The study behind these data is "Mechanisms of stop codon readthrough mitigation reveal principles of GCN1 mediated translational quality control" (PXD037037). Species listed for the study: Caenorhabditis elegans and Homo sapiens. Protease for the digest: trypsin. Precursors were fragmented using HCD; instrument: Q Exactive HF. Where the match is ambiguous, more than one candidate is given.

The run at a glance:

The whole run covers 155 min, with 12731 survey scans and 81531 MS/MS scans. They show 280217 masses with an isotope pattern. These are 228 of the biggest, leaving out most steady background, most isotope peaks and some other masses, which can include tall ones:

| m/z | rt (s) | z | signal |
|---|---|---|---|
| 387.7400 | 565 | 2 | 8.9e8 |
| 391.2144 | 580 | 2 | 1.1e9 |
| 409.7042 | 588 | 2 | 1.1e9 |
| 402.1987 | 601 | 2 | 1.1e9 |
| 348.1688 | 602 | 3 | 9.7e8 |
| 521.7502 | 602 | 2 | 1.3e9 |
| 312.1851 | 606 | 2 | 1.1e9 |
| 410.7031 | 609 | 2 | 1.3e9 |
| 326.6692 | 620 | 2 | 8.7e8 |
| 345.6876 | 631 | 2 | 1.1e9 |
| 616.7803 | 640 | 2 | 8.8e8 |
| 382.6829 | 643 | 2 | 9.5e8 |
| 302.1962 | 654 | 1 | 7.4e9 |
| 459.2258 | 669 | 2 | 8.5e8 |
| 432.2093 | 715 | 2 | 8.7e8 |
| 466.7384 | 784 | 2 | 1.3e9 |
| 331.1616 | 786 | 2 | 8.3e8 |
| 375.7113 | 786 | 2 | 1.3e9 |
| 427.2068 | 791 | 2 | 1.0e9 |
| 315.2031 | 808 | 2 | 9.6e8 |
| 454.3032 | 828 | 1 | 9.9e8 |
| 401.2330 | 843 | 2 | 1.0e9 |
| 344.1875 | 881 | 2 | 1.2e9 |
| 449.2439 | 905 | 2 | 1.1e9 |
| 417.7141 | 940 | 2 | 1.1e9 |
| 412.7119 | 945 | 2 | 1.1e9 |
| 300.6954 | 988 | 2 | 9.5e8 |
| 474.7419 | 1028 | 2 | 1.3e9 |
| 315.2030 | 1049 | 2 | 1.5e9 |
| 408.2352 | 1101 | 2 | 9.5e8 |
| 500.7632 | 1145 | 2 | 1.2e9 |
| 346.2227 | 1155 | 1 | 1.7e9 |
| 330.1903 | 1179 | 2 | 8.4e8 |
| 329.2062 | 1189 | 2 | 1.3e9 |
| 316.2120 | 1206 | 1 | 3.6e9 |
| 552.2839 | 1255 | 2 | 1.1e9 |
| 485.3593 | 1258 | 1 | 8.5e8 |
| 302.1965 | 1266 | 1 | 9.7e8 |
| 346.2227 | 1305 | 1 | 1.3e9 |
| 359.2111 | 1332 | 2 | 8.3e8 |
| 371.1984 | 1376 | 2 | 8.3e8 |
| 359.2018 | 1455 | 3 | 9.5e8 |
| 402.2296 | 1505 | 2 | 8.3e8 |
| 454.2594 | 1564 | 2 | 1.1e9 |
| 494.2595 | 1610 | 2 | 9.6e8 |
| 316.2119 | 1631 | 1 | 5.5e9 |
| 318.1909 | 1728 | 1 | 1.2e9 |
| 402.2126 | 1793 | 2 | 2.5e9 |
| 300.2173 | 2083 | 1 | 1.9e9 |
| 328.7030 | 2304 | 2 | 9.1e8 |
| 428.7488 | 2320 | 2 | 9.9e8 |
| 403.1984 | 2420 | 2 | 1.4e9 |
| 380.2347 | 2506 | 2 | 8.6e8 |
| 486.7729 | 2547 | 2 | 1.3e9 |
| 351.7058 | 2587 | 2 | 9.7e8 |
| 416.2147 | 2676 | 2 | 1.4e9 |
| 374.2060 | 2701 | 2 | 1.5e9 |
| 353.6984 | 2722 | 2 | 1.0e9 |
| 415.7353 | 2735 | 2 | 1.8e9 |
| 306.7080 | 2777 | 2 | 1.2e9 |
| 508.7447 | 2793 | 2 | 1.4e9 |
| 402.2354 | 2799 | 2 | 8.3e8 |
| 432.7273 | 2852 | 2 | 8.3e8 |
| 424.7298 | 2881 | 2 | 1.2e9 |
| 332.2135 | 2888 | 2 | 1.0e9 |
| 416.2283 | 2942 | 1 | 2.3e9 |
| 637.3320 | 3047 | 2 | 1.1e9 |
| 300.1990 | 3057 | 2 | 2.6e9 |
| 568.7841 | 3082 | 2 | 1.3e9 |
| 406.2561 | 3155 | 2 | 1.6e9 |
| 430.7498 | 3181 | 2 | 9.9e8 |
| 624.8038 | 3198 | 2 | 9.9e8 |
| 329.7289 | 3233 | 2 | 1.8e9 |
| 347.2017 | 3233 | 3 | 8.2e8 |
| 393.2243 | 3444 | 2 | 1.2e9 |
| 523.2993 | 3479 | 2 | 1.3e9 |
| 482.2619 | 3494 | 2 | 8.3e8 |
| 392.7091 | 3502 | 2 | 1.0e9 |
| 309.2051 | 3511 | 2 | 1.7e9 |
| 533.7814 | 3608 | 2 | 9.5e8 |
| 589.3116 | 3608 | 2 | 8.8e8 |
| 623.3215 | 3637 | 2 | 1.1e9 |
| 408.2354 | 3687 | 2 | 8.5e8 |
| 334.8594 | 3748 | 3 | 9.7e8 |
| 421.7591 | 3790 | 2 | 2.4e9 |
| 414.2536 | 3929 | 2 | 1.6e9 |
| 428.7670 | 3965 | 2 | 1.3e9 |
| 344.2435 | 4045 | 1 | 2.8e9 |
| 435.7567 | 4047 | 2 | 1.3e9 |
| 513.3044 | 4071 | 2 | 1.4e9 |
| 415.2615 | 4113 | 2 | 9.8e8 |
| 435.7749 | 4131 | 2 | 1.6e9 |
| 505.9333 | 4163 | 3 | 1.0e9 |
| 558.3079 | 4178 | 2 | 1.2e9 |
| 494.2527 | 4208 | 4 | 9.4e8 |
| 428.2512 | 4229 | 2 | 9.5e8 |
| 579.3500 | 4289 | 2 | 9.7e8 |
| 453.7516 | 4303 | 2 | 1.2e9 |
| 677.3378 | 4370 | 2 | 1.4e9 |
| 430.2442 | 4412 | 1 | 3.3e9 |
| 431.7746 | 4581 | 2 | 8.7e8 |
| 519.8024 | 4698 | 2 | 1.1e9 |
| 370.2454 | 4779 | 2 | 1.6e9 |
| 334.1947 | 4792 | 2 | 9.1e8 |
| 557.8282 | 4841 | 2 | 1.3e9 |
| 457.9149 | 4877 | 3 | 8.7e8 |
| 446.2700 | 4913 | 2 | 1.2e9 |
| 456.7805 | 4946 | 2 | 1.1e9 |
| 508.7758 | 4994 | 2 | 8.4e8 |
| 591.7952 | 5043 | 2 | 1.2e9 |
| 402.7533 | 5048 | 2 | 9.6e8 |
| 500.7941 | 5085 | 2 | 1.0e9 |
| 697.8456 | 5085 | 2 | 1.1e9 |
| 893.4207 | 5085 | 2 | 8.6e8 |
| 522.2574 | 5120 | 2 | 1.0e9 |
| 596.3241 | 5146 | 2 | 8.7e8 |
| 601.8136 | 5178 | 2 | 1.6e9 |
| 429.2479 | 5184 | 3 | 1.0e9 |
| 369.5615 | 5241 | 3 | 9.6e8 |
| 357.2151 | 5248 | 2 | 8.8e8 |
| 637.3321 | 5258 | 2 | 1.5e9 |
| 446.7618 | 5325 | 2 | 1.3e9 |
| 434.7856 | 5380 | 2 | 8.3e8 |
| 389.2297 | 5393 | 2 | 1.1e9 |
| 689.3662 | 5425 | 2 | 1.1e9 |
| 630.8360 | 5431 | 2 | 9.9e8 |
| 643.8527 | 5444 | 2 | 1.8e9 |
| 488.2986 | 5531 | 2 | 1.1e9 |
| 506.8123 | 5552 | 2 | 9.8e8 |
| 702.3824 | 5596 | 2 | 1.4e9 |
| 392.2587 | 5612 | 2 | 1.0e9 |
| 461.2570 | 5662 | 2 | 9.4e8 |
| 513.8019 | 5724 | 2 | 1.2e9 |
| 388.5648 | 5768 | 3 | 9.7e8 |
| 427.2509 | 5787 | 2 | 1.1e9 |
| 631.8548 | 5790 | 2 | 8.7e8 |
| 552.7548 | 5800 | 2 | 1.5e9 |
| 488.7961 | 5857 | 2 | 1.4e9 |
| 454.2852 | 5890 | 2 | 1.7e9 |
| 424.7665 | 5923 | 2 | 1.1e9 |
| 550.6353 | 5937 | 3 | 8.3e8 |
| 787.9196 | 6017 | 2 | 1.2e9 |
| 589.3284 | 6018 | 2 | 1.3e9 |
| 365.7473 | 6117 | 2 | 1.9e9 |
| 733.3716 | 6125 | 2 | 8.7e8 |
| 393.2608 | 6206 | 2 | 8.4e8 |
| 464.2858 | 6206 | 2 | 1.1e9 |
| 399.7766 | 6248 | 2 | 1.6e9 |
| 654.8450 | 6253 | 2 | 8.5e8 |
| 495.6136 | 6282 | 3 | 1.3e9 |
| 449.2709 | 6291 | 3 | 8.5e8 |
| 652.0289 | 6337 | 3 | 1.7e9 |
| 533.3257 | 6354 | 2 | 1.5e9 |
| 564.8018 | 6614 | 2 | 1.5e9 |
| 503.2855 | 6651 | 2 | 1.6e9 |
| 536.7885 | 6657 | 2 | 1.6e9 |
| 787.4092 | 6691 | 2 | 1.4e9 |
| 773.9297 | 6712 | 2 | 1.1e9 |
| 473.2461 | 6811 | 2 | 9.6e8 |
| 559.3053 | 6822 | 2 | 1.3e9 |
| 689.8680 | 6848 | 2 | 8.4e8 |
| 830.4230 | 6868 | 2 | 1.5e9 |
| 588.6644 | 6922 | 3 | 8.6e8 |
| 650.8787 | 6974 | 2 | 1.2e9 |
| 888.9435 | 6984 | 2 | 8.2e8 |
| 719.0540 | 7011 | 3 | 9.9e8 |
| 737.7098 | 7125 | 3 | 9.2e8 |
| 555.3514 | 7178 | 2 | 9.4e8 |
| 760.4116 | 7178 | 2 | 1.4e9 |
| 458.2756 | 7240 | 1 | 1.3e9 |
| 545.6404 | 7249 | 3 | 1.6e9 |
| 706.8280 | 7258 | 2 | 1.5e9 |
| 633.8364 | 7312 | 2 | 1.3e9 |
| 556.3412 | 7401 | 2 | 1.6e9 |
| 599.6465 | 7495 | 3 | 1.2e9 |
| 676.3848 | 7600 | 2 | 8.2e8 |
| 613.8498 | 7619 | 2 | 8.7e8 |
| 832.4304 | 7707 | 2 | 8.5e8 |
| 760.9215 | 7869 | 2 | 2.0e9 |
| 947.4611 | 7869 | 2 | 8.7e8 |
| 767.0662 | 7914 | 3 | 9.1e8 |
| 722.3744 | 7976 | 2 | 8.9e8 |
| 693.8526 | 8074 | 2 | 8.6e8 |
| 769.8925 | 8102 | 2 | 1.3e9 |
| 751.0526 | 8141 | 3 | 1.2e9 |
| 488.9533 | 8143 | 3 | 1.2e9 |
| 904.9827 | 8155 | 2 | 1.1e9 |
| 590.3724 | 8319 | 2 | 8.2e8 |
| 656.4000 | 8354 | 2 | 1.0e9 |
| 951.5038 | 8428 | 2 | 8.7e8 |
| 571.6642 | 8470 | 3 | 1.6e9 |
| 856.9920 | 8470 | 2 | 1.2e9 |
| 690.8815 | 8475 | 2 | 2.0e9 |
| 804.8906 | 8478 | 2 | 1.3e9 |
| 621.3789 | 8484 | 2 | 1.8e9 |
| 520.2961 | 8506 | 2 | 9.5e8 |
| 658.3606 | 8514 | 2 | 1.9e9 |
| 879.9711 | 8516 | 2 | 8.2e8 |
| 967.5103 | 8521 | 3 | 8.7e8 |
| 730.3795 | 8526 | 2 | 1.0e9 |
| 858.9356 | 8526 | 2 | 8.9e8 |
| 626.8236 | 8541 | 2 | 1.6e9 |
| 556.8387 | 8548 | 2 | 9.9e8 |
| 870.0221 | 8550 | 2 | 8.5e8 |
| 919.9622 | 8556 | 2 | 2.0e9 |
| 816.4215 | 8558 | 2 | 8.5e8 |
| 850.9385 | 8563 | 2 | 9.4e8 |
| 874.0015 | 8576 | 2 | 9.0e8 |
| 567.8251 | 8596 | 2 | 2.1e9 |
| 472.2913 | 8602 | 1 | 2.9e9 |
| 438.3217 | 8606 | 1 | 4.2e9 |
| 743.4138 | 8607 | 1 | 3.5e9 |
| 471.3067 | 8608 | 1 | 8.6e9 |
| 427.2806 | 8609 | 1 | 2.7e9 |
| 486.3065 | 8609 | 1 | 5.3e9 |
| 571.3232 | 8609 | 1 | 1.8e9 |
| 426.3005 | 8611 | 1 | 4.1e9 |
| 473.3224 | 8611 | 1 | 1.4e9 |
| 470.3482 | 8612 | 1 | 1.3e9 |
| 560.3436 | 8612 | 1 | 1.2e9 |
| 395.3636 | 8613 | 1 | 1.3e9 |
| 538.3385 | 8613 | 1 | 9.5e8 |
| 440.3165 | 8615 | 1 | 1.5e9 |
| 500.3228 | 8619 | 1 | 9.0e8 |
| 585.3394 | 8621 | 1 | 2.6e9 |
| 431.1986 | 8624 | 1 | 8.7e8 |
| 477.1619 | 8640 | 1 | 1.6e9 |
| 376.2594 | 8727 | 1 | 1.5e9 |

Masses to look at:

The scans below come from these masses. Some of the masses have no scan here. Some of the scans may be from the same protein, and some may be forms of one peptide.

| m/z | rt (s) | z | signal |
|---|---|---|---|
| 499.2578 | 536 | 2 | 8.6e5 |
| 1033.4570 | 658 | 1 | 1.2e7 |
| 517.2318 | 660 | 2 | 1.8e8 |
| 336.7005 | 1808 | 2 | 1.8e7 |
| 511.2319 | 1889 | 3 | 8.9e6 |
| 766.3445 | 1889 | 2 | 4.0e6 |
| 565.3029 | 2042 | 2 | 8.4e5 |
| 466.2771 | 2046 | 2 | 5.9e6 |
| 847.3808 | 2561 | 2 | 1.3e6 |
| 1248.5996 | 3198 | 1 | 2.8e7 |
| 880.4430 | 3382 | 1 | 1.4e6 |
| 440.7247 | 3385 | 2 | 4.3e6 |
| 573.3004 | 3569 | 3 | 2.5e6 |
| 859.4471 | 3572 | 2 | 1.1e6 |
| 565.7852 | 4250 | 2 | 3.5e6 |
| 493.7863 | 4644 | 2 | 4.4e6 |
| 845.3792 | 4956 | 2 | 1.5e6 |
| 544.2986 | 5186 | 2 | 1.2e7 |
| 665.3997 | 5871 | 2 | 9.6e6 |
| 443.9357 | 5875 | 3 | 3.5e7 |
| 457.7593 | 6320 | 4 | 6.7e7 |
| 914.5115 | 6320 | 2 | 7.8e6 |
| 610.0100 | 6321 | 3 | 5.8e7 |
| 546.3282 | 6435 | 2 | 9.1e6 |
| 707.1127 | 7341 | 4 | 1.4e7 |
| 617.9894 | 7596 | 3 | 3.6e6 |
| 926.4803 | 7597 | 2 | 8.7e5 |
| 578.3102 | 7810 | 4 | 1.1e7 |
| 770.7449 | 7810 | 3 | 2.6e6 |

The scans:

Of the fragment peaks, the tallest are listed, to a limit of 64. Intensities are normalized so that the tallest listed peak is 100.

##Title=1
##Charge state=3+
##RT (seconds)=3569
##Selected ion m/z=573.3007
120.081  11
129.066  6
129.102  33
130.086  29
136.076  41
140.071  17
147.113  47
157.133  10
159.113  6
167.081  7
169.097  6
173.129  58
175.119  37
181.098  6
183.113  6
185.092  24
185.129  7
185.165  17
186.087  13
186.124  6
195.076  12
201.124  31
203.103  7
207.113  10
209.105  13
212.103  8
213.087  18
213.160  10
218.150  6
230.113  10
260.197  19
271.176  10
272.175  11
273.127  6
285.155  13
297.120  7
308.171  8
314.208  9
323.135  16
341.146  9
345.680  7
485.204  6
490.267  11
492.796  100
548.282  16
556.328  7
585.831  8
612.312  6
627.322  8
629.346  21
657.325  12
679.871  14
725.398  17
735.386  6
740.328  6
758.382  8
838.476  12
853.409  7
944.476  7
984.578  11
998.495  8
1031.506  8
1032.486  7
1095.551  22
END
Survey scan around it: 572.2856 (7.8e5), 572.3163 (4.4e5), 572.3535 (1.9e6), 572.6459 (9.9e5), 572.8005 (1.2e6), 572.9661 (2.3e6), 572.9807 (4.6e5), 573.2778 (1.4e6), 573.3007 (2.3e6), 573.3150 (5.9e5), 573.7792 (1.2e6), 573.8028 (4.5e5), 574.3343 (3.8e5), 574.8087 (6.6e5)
Proposed sequence: ETQTSADPGRETALLK via the M+1 peak [probable]
Source protein: Zasp-like motif domain-containing protein (pqn-22, H2KZA3)
Identified fragments:
129.102: y1-18
130.086: y1-17
147.113: y1
203.103: a2
213.087: b2-18
260.197: y2
341.146: b3-18
492.796: y9^2
585.831: y11^2
612.312: int(PGRETA)
629.346: y12^2
679.871: y13^2
735.386: y14-17^2
984.578: y9

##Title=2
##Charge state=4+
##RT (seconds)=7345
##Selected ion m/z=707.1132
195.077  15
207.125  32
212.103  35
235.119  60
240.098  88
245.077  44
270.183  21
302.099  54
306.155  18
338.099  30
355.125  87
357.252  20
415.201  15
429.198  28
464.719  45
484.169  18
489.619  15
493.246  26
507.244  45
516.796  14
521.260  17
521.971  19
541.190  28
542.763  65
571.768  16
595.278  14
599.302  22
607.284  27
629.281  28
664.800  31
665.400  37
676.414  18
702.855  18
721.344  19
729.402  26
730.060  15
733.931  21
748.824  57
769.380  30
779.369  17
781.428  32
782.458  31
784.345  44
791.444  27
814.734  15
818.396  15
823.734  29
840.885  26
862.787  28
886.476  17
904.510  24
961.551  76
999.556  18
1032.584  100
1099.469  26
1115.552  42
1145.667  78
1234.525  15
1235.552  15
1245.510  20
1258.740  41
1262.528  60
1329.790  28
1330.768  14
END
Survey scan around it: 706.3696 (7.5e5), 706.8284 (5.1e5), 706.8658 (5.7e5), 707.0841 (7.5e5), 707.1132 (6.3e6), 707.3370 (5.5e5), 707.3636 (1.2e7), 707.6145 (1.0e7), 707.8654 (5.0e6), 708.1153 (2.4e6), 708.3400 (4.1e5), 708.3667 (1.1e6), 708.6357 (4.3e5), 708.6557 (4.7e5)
Proposed sequence: (pyro)-QQDEGVSDRTYPHAIIAGIDRYPLK [secure]
Source protein: Large ribosomal subunit protein eL27 (rpl-27, P91914)
Identified fragments:
207.125: int(PH-28)
212.103: a2
235.119: int(PH)
240.098: b2
245.077: int(DE)
302.099: int(DEG)
306.155: int(PHA)
338.099: b3-17
355.125: b3
357.252: y3
484.169: b4
489.619: y13^3
516.796: y9^2
521.971: y14^3
541.190: b5
665.400: y12^2
676.414: y5
702.855: parent-17^4
729.402: y19^3
733.931: y13^2
748.824: b13^2
769.380: b21^3
781.428: y21^3
782.458: y14^2
784.345: b14^2
791.444: y6
823.734: b22^3
840.885: b15^2
862.787: y23^3
961.551: y8
1032.584: y9
1099.469: b10
1145.667: y10
1245.510: b11-17
1258.740: y11
1262.528: b11
1329.790: y12

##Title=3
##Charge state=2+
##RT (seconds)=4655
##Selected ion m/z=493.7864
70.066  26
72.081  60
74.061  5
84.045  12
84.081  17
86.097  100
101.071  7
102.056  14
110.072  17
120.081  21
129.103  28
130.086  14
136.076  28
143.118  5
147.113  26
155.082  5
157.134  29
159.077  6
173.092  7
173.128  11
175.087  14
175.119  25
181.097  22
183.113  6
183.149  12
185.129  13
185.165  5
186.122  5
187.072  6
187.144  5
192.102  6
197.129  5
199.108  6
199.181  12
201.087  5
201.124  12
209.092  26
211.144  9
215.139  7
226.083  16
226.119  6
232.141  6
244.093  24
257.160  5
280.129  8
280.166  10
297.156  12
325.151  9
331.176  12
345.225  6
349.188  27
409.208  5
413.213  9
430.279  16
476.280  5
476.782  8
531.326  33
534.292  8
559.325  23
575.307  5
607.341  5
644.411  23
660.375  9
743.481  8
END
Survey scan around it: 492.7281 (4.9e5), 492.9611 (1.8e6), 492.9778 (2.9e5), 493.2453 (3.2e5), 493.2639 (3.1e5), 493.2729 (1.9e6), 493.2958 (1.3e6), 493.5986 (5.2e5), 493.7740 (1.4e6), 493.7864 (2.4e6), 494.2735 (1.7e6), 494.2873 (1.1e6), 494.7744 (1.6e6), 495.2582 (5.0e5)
Proposed sequence: ENVLTGVVR [secure]
Source protein: Putative transcription elongation factor S-II (T24H10.1, P52652)
Identified fragments:
72.081: V immonium
74.061: T immonium
84.045: E-18 immonium
86.097: L/I immonium
102.056: a1
175.119: y1
226.083: b2-18
244.093: b2
257.160: y2-17
325.151: b3-18
430.279: y4
531.326: y5
644.411: y6
743.481: y7

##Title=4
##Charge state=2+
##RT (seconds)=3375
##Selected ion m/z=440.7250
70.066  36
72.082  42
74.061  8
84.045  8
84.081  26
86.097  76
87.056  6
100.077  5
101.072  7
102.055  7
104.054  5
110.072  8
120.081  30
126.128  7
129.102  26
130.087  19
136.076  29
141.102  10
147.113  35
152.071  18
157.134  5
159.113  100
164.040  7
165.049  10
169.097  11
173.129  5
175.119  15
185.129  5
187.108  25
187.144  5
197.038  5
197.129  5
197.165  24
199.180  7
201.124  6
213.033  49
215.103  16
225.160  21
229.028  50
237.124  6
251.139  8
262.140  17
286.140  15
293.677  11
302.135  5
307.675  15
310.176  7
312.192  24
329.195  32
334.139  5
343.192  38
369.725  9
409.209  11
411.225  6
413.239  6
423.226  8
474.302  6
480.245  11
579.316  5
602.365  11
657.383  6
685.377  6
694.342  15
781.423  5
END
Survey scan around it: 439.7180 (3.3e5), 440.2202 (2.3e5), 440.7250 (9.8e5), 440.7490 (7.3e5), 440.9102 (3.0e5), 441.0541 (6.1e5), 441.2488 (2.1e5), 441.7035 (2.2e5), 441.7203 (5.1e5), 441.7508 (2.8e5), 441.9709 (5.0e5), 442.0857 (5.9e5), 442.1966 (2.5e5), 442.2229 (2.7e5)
Proposed sequence: SVDVAFDK [secure]
Source protein: Large ribosomal subunit protein eL27 (rpl-27, P91914)
Identified fragments:
72.082: V immonium
84.081: K-17 immonium
120.081: F immonium
129.102: y1-18
130.087: y1-17
147.113: y1
159.113: a2
169.097: b2-18
187.108: b2
262.140: y2
286.140: int(DVA)
302.135: b3
334.139: int(AFD)
409.209: y3
480.245: y4
579.316: y5
694.342: y6

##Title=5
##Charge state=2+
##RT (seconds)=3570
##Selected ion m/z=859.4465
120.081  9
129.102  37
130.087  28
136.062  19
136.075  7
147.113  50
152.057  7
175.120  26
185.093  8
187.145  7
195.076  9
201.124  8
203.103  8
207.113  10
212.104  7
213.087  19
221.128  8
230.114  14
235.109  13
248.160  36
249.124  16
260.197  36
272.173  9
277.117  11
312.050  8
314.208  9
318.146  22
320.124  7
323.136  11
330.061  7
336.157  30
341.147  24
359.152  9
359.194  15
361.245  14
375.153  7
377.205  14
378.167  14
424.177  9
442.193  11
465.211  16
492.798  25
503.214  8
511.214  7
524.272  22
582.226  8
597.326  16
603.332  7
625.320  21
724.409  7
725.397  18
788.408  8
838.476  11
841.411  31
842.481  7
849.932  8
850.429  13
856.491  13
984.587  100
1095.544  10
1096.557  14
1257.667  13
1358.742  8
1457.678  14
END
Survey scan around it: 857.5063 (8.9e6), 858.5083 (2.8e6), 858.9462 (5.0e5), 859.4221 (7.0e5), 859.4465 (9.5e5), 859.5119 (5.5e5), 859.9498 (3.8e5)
Proposed sequence: ETQTSADPGRETALLK via the M+1 peak [probable]
Source protein: Zasp-like motif domain-containing protein (pqn-22, H2KZA3)
Identified fragments:
129.102: y1-18
130.087: y1-17
147.113: y1
203.103: a2
213.087: b2-18
260.197: y2
341.147: b3-18
359.152: b3
375.153: int(TSAD)
442.193: b4-18
492.798: y9^2
849.932: parent-18^2
850.429: parent-17^2
984.587: y9
1257.667: y12
1358.742: y13
1457.678: b14

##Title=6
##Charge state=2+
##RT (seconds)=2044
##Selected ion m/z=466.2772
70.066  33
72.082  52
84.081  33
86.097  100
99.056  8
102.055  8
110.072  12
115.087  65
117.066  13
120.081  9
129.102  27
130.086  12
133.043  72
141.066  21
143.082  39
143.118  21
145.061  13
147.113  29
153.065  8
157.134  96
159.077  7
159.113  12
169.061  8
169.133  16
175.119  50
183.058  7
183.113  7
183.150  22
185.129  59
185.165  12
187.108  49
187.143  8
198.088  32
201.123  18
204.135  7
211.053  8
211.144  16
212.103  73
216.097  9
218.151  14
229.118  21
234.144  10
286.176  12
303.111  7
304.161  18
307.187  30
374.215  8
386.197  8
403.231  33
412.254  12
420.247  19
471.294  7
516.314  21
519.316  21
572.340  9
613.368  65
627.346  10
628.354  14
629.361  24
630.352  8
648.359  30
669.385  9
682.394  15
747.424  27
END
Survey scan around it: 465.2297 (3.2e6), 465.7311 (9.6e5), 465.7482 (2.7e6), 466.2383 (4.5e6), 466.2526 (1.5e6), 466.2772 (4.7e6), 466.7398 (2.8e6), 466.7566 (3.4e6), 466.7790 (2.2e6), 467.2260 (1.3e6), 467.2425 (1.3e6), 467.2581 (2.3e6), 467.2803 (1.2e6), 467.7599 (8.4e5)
Proposed sequence: ALVEVK(cm)SK [favoured]
Source protein: Large ribosomal subunit protein eL27 (rpl-27, P91914), if the peptide is right
Identified fragments:
72.082: V immonium
84.081: K-17 immonium
86.097: L/I immonium
102.055: E immonium
129.102: y1-18
130.086: y1-17
147.113: y1
157.134: a2
185.129: b2
234.144: y2
374.215: y6^2
420.247: y3
519.316: y4
630.352: y5-18
648.359: y5
747.424: y6

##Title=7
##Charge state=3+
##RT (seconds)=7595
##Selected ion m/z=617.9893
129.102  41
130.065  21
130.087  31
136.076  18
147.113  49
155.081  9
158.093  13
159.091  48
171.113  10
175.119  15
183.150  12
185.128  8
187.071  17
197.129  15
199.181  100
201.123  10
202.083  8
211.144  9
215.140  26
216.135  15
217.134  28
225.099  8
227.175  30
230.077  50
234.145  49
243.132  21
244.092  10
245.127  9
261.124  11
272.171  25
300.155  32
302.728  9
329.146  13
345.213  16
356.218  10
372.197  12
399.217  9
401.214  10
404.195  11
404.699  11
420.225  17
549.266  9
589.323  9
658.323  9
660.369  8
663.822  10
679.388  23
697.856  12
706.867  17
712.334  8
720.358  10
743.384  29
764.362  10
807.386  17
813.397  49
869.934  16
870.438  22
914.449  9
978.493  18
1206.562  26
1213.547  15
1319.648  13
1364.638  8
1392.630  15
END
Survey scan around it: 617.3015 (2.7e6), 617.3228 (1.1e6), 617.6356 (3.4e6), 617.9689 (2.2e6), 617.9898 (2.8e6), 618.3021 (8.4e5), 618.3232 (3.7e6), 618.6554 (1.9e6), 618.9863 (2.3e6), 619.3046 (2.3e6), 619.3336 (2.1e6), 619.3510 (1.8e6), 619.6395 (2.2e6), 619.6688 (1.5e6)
Proposed sequence: ILGELLTERDYEWSK [secure]
Source protein: Small ribosomal subunit protein mS29 (dap-3, G5EFC8)
Identified fragments:
129.102: y1-18
130.087: y1-17
136.076: Y immonium
147.113: y1
159.091: W immonium
199.181: a2
216.135: y2-18
227.175: b2
234.145: y2
300.155: int(LGE)
356.218: int(ELL)
420.225: y3
549.266: y4
663.822: y10^2
712.334: y5
720.358: y11^2
813.397: y13^2
869.934: y14^2
870.438: y14^2 isotope
1213.547: y9

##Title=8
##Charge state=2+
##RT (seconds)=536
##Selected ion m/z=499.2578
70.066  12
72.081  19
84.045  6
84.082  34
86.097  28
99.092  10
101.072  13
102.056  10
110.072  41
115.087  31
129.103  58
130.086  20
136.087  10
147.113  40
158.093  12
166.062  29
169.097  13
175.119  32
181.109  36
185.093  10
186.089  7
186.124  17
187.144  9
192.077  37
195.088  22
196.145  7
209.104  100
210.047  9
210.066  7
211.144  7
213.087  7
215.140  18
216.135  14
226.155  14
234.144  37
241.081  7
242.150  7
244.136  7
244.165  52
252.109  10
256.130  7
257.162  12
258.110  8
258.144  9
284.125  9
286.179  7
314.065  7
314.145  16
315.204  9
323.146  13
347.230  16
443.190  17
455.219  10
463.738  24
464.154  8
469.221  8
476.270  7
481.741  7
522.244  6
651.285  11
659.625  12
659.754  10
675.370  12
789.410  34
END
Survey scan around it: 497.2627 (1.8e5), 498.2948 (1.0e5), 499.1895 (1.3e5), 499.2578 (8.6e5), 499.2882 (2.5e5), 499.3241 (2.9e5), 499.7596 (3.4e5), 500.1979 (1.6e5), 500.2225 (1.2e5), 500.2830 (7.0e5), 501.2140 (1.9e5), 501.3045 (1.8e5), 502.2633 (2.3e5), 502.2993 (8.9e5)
Proposed sequence: AHNAQELSK [secure]
Source protein: t-SNARE coiled-coil homology domain-containing protein (syx-7, O62236)
Identified fragments:
84.045: E-18 immonium
84.082: K-17 immonium
86.097: L/I immonium
101.072: Q immonium
102.056: E immonium
110.072: H immonium
129.103: y1-18
130.086: y1-17
147.113: y1
181.109: a2
209.104: b2
216.135: y2-18
234.144: y2
314.145: int(NAQ)
323.146: b3
347.230: y3
443.190: int(NAQE)
455.219: y8-17^2
463.738: y8^2
476.270: y4
522.244: b5
651.285: b6
675.370: y6
789.410: y7

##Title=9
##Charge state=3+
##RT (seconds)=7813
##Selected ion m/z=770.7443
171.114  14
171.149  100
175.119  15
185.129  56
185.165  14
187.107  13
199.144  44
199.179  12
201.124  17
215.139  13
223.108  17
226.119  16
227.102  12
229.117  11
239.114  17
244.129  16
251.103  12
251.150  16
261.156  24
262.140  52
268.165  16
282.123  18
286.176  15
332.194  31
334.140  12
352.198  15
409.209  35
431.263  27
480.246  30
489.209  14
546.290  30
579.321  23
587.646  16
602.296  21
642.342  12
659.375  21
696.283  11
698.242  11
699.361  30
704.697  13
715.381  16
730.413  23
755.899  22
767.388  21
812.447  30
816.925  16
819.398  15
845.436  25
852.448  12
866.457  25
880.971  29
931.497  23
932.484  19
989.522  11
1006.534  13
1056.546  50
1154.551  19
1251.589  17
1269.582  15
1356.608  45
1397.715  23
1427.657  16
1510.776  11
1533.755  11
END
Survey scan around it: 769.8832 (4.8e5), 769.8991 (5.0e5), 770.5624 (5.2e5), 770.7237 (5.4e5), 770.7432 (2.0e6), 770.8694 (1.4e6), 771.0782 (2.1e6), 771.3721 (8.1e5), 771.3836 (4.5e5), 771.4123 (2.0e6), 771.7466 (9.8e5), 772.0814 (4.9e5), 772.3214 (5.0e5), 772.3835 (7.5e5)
Compared with scan 4, the neutral mass is about 1429.78 Da heavier. Recurring here: that scan's y2, y3, y4 and y5.
Proposed sequence: VVSYTHLLPTRYSVDVAFDK [secure]
Source protein: Large ribosomal subunit protein eL27 (rpl-27, P91914)
Identified fragments:
171.114: int(VA)
171.149: a2
187.107: int(VS)
199.144: b2
223.108: int(SY-28)
239.114: int(TH)
244.129: y2-18
251.103: int(SY)
251.150: int(HL)
262.140: y2
268.165: b3-18
286.176: b3
334.140: int(AFD)
352.198: int(THL)
409.209: y3
480.246: y4
489.209: int(SYTH)
579.321: y5
699.361: y12^2
704.697: y18^3
755.899: y13^2
812.447: y14^2
866.457: b15^2
880.971: y15^2
931.497: y16^2
1056.546: y18^2
1397.715: y12

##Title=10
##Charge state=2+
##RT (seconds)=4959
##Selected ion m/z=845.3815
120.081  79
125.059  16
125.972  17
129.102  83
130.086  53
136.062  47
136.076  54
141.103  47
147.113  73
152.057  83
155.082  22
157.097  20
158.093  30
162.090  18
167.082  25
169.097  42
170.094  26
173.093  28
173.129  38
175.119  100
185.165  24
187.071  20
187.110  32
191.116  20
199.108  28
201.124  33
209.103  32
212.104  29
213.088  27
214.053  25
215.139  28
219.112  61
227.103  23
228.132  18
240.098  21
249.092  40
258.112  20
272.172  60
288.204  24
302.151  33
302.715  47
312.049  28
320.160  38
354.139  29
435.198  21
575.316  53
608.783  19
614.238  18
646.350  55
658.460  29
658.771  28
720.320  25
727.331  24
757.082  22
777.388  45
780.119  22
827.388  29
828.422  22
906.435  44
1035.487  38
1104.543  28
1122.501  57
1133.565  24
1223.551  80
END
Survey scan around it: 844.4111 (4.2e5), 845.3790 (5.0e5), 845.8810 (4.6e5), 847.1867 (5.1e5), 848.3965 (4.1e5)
Proposed sequence: FATM(ox)TSEEMASAEIR [secure]
Source protein: Putative transcription elongation factor S-II (T24H10.1, P52652)
Identified fragments:
120.081: F immonium
158.093: y1-17
175.119: y1
191.116: a2
219.112: b2
288.204: y2
302.151: b3-18
320.160: b3
575.316: y5
646.350: y6
720.320: b7-64
727.331: y13-18^2
777.388: y7
906.435: y8
1035.487: y9
1122.501: y10
1223.551: y11

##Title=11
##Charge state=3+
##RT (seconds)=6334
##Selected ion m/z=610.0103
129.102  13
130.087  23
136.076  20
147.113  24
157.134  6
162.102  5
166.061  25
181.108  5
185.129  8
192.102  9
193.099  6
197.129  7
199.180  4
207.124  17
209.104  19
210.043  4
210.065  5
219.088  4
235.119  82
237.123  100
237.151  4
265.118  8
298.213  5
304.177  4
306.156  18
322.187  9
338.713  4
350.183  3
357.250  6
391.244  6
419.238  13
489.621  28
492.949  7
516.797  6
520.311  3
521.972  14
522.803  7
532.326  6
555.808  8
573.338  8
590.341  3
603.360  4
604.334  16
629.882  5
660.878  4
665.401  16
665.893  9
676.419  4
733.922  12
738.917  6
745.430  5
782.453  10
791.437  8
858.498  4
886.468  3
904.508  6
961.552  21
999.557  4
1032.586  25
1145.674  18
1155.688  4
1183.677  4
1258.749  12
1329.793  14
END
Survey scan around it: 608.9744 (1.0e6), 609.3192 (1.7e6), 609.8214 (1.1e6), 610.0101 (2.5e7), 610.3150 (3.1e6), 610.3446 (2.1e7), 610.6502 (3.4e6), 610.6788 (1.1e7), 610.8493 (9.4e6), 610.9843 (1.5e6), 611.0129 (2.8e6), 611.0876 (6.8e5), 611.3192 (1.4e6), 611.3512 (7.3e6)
Against scan 2, the neutral mass is about 997.41 Da lighter. Recurring here: scan 2's y10, y11, y12, y12^2, y13^2, y13^3, y14^2 and y14^3. Moved by the same mass: that scan's b11 to 265.118 (b2 here).
Proposed sequence: TYPHAIIAGIDRYPLK [secure]
Source protein: Large ribosomal subunit protein eL27 (rpl-27, P91914)
Identified fragments:
129.102: y1-18
130.087: y1-17
136.076: Y immonium
147.113: y1
157.134: int(AI-28)
181.108: int(HA-28)
185.129: int(AI)
207.124: int(PH-28)
209.104: int(HA)
235.119: int(PH)
237.123: a2
265.118: b2
298.213: int(AII)
306.156: int(PHA)
322.187: int(HAI)
338.713: y5^2
357.250: y3
419.238: int(PHAI)
489.621: y13^3
516.797: y9^2
520.311: y4
521.972: y14^3
532.326: int(PHAII)
573.338: y10^2
603.360: int(PHAIIA)
604.334: parent-17^3
629.882: y11^2
665.401: y12^2
676.419: y5
733.922: y13^2
782.453: y14^2
791.437: y6
961.552: y8
1032.586: y9
1145.674: y10
1258.749: y11
1329.793: y12

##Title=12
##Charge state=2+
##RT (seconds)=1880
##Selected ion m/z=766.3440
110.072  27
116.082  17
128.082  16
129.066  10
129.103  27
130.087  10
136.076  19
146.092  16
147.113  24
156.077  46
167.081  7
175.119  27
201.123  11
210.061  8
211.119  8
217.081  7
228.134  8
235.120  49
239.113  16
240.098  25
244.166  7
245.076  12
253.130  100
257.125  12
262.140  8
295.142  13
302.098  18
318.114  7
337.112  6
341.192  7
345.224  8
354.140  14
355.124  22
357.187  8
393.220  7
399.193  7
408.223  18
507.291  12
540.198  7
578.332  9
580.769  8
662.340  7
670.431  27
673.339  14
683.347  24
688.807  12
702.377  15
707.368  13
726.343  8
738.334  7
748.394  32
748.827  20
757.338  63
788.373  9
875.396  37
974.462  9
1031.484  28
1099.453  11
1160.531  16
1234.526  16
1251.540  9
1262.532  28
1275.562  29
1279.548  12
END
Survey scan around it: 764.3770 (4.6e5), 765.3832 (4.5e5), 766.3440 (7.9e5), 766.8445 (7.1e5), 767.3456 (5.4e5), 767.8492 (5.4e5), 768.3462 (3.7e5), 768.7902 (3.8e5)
Proposed sequence: QQDEGVSDRTYPH [secure]
Source protein: Large ribosomal subunit protein eL27 (rpl-27, P91914)
Identified fragments:
110.072: H immonium
136.076: Y immonium
156.077: y1
217.081: int(DE-28)
235.120: y2-18
239.113: b2-18
240.098: b2-17
245.076: int(DE)
253.130: y2
257.125: b2
302.098: int(DEG)
354.140: b3-18
355.124: b3-17
540.198: b5-18
580.769: y10^2
673.339: y5
688.807: b12^2
757.338: parent-18^2
788.373: y6
875.396: y7
974.462: y8
1031.484: y9
1099.453: b10-17
1160.531: y10
1262.532: b11-17
1275.562: y11
1279.548: b11

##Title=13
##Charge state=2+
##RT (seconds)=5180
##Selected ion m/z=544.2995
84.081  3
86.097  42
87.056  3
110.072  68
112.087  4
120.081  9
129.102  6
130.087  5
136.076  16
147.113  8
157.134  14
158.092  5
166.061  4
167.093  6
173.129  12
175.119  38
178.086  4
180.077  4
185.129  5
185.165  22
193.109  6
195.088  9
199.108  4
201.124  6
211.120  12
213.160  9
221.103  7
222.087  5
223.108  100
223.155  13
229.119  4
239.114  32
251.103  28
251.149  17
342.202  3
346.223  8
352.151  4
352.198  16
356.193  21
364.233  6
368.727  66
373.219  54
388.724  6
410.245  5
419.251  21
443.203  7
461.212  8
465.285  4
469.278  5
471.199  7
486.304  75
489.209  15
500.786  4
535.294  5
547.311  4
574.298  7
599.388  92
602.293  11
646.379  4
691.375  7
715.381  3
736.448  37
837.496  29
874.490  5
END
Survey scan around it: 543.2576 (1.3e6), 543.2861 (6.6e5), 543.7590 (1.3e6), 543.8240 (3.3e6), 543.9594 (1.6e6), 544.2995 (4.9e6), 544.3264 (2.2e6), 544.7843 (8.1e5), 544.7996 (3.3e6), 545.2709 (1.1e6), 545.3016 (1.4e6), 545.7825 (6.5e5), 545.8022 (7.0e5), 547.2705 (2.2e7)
Proposed sequence: SYTHLLPTR [secure]
Source protein: Large ribosomal subunit protein eL27 (rpl-27, P91914)
Identified fragments:
86.097: L/I immonium
110.072: H immonium
112.087: R-17 immonium
136.076: Y immonium
158.092: y1-17
175.119: y1
199.108: int(PT)
211.120: int(TH-28)
221.103: int(TH-18)
223.108: a2
223.155: int(HL-28)
239.114: int(TH)
251.103: b2
251.149: int(HL)
352.151: b3
352.198: int(THL)
356.193: y3-17
364.233: int(HLL)
368.727: y6^2
373.219: y3
410.245: y7-18^2
419.251: y7^2
461.212: a4
465.285: int(THLL)
469.278: y4-17
471.199: b4-18
486.304: y4
489.209: b4
500.786: y8^2
535.294: parent-18^2
574.298: a5
599.388: y5
602.293: b5
715.381: b6
736.448: y6
837.496: y7

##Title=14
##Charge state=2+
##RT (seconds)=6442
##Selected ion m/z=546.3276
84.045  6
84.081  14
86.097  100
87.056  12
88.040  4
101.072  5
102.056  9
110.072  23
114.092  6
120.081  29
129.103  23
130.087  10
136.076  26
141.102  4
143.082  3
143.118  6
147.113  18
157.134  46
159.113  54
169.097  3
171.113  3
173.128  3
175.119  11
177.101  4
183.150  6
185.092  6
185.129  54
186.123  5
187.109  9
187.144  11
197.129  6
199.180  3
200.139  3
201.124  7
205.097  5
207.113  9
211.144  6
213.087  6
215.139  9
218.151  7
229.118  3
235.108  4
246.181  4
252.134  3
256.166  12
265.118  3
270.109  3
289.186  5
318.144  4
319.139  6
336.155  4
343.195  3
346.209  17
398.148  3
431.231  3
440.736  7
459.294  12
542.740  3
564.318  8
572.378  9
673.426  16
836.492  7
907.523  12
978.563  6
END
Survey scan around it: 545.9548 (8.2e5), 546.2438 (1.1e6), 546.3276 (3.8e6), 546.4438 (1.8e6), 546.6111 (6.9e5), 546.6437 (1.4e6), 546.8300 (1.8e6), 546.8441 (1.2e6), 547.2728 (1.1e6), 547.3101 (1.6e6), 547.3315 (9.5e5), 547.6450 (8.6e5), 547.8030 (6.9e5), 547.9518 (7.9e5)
Proposed sequence: LAAYTLLGAAK [secure]
Source protein: Pyrroline-5-carboxylate reductase (pycr-1, Q21544)
Identified fragments:
84.081: K-17 immonium
86.097: L/I immonium
129.103: y1-18
130.087: y1-17
136.076: Y immonium
143.082: int(AA)
143.118: int(LG-28)
147.113: y1
157.134: a2
171.113: int(LG)
185.129: b2
187.144: int(TL-28)
197.129: int(TL-18)
200.139: y2-18
201.124: y2-17
207.113: int(AY-28)
215.139: int(TL)
218.151: y2
235.108: int(AY)
256.166: b3
265.118: int(YT)
289.186: y3
318.144: int(AYT-18)
336.155: int(AYT)
346.209: y4
459.294: y5
572.378: y6
673.426: y7
836.492: y8
907.523: y9
978.563: y10

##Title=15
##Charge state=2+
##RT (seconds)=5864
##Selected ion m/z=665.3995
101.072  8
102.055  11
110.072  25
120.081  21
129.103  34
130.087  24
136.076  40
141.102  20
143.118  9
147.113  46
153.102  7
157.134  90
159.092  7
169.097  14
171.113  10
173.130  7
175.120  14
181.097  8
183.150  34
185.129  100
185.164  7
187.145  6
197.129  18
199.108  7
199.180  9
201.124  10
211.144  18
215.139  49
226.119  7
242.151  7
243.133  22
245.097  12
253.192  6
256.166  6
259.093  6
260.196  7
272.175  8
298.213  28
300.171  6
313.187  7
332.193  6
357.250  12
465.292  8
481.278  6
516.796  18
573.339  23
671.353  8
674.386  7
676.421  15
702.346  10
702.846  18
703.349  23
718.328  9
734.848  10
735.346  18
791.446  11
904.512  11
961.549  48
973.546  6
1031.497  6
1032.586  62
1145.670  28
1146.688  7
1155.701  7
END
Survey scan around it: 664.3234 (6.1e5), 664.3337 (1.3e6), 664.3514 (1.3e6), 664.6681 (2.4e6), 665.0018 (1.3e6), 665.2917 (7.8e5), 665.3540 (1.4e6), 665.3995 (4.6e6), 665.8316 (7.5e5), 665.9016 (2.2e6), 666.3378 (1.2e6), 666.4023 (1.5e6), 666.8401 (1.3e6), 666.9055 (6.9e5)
Compared with scan 11, this peptide measures about 498.22 Da lighter. Shared peaks include scan 11's y3, y5, y6, y8, y9, y9^2, y10 and y10^2.
Proposed sequence: AIIAGIDRYPLK [secure]
Source protein: Large ribosomal subunit protein eL27 (rpl-27, P91914)
Identified fragments:
129.103: y1-18
130.087: y1-17
136.076: Y immonium
143.118: int(GI-28)
147.113: y1
157.134: a2
171.113: int(GI)
183.150: int(PL-28)
185.129: b2
211.144: int(PL)
242.151: int(IAG)
260.196: y2
298.213: b3
357.250: y3
481.278: y8^2
516.796: y9^2
573.339: y10^2
676.421: y5
791.446: y6
961.549: y8
973.546: b9
1032.586: y9
1145.670: y10

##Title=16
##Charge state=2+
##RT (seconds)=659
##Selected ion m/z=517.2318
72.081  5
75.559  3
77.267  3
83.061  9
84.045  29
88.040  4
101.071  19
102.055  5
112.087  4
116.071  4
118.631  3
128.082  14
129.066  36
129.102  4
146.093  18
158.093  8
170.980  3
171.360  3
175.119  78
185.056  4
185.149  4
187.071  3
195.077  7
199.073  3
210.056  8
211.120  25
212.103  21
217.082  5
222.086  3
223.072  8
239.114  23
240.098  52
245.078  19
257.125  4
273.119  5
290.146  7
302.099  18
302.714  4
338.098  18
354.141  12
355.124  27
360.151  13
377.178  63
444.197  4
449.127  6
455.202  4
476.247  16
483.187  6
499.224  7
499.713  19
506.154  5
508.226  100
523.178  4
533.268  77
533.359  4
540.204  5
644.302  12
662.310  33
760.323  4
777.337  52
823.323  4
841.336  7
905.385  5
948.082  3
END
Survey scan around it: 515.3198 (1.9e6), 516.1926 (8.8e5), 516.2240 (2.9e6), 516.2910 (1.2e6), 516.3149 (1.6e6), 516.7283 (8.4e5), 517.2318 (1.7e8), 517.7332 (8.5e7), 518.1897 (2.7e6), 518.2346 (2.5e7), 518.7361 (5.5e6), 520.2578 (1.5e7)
Against scan 12, this peptide measures about 498.22 Da lighter. Shared peaks include that scan's b2. Shifted by that mass: scan 12's y5 to 175.119 (y1 here), y6 to 290.146 (y2 here), y7 to 377.178 (y3 here), y8 to 476.247 (y4 here), y9 to 533.268 (y5 here).
Proposed sequence: QQDEGVSDR [secure]
Source protein: Large ribosomal subunit protein eL27 (rpl-27, P91914)
Identified fragments:
72.081: V immonium
84.045: E-18 immonium
88.040: D immonium
101.071: a1
102.055: E immonium
112.087: R-17 immonium
158.093: y1-17
175.119: y1
187.071: int(EG)
217.082: int(DE-28)
239.114: b2-18
240.098: b2-17
245.078: int(DE)
257.125: b2
273.119: y2-17
290.146: y2
302.099: int(DEG)
354.141: b3-18
355.124: b3-17
360.151: y3-17
377.178: y3
444.197: y8-18^2
476.247: y4
483.187: b4-18
508.226: parent-18^2
533.268: y5
540.204: b5-18
644.302: y6-18
662.310: y6
777.337: y7
841.336: b8-18

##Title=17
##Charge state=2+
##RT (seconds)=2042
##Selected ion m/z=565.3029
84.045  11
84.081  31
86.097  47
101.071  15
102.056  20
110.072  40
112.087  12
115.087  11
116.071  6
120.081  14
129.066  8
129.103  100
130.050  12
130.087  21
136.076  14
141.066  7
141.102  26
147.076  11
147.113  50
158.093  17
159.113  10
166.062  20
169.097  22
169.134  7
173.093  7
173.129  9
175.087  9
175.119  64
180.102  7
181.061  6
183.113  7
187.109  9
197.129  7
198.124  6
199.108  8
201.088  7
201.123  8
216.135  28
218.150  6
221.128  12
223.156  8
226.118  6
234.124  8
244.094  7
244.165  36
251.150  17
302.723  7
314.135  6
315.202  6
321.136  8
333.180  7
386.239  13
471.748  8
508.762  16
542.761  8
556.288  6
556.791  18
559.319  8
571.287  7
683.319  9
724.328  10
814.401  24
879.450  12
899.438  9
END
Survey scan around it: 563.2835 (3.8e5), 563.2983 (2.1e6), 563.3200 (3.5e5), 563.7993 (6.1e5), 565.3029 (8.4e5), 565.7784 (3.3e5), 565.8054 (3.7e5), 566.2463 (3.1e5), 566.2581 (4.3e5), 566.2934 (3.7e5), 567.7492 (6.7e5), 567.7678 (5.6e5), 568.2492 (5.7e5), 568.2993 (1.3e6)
Proposed sequence: no reliable match

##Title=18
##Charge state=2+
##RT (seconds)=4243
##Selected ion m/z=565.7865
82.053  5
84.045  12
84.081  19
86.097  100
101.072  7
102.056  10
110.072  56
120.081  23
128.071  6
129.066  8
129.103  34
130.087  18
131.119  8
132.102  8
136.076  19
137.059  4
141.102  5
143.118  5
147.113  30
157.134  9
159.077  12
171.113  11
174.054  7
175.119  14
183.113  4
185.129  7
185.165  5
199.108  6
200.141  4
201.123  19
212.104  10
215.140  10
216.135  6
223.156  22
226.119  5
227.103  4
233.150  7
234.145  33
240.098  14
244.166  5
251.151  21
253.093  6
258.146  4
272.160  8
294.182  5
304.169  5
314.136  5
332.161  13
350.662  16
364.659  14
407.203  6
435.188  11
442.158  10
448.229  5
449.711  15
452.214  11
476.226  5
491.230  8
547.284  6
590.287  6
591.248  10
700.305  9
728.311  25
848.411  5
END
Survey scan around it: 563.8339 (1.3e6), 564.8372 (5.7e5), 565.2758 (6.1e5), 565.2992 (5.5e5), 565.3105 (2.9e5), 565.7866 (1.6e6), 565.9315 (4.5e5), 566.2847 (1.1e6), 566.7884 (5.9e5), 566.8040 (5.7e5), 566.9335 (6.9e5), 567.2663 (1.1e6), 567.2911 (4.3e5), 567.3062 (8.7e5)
Proposed sequence: (pyro)-QQVHDHLGTL [secure]
Source protein: Proteasome subunit alpha type-2 (pas-2, Q27488)
Identified fragments:
84.045: a1
86.097: L/I immonium
101.072: Q immonium
110.072: H immonium
132.102: y1
212.104: a2
215.140: y2-18
233.150: y2
240.098: b2
272.160: y3-18
364.659: b6^2
448.229: a4
449.711: b8^2
476.226: b4
491.230: b9-18^2
591.248: b5
728.311: b6

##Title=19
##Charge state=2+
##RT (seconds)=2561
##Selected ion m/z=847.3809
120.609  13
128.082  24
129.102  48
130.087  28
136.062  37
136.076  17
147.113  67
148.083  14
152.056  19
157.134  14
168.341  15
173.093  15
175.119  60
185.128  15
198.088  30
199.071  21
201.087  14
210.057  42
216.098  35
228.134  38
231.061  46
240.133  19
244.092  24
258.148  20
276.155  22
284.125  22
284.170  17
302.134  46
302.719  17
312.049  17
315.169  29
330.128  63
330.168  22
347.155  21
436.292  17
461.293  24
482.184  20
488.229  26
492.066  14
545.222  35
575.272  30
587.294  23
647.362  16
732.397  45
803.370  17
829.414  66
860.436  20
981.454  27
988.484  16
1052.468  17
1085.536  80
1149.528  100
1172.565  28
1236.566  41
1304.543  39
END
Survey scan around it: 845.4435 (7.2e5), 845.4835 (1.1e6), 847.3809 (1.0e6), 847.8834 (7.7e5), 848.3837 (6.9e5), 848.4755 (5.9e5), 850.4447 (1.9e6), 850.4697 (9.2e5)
Proposed sequence: DDVQSPAGSSVYGM(ox)HK [secure]
Source protein: Pyrroline-5-carboxylate reductase (pycr-1, Q21544)
Identified fragments:
129.102: y1-18
130.087: y1-17
136.076: Y immonium
147.113: y1
198.088: int(AGS-18)
216.098: int(AGS)
231.061: b2
284.170: y2
302.134: a3
330.128: b3
488.229: y4
545.222: b5
575.272: y11^2
587.294: y5-64
981.454: y9
988.484: y10-64
1052.468: y10
1085.536: y11-64
1149.528: y11
1172.565: y12-64
1236.566: y12

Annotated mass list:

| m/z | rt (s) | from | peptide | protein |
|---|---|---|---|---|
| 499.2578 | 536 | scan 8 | AHNAQELSK | syx-7 |
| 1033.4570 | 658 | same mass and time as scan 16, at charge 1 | QQDEGVSDR | rpl-27 |
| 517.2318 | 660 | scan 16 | QQDEGVSDR | rpl-27 |
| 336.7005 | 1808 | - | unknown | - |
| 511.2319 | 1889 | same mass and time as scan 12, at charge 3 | QQDEGVSDRTYPH | rpl-27 |
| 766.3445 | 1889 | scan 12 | QQDEGVSDRTYPH | rpl-27 |
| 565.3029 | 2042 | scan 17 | unknown | - |
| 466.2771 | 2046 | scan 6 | ALVEVK(cm)SK (uncertain) | rpl-27, if the peptide is right |
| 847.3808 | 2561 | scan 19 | DDVQSPAGSSVYGM(ox)HK | pycr-1 |
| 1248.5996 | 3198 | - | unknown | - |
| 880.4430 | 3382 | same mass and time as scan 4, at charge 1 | SVDVAFDK | rpl-27 |
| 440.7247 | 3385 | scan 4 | SVDVAFDK | rpl-27 |
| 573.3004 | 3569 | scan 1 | ETQTSADPGRETALLK via the M+1 peak | pqn-22 |
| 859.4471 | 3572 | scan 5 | ETQTSADPGRETALLK via the M+1 peak | pqn-22 |
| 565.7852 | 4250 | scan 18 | (pyro)-QQVHDHLGTL | pas-2 |
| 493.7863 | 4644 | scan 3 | ENVLTGVVR | T24H10.1 |
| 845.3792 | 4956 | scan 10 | FATM(ox)TSEEMASAEIR | T24H10.1 |
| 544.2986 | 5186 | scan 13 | SYTHLLPTR | rpl-27 |
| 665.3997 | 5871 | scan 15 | AIIAGIDRYPLK | rpl-27 |
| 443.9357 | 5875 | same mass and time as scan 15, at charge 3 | AIIAGIDRYPLK | rpl-27 |
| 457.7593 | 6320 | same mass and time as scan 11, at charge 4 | TYPHAIIAGIDRYPLK | rpl-27 |
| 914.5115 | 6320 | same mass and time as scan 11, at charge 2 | TYPHAIIAGIDRYPLK | rpl-27 |
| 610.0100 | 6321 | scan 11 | TYPHAIIAGIDRYPLK | rpl-27 |
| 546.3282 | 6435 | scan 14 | LAAYTLLGAAK | pycr-1 |
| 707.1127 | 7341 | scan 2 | (pyro)-QQDEGVSDRTYPHAIIAGIDRYPLK | rpl-27 |
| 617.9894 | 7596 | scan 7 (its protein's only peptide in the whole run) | ILGELLTERDYEWSK | dap-3 (rests on one peptide) |
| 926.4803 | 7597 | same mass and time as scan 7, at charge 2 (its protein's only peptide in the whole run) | ILGELLTERDYEWSK | dap-3 (rests on one peptide) |
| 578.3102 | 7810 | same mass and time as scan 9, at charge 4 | VVSYTHLLPTRYSVDVAFDK | rpl-27 |
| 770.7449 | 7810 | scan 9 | VVSYTHLLPTRYSVDVAFDK | rpl-27 |

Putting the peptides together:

- Scans 2, 4, 9, 11, 12, 13, 15 and 16: 8 peptides of Large ribosomal subunit protein eL27 (rpl-27, P91914). These scans cover residues 28-52 and 74-93 of its 136 residues. Scan 6 may belong here too.
- Scans 3 and 10: 2 peptides of Putative transcription elongation factor S-II (T24H10.1, P52652). These scans cover residues 215-223 and 227-241 of its 308 residues.
- Scans 14 and 19: 2 peptides of Pyrroline-5-carboxylate reductase (pycr-1, Q21544). These scans cover residues 202-212 and 226-241 of its 293 residues.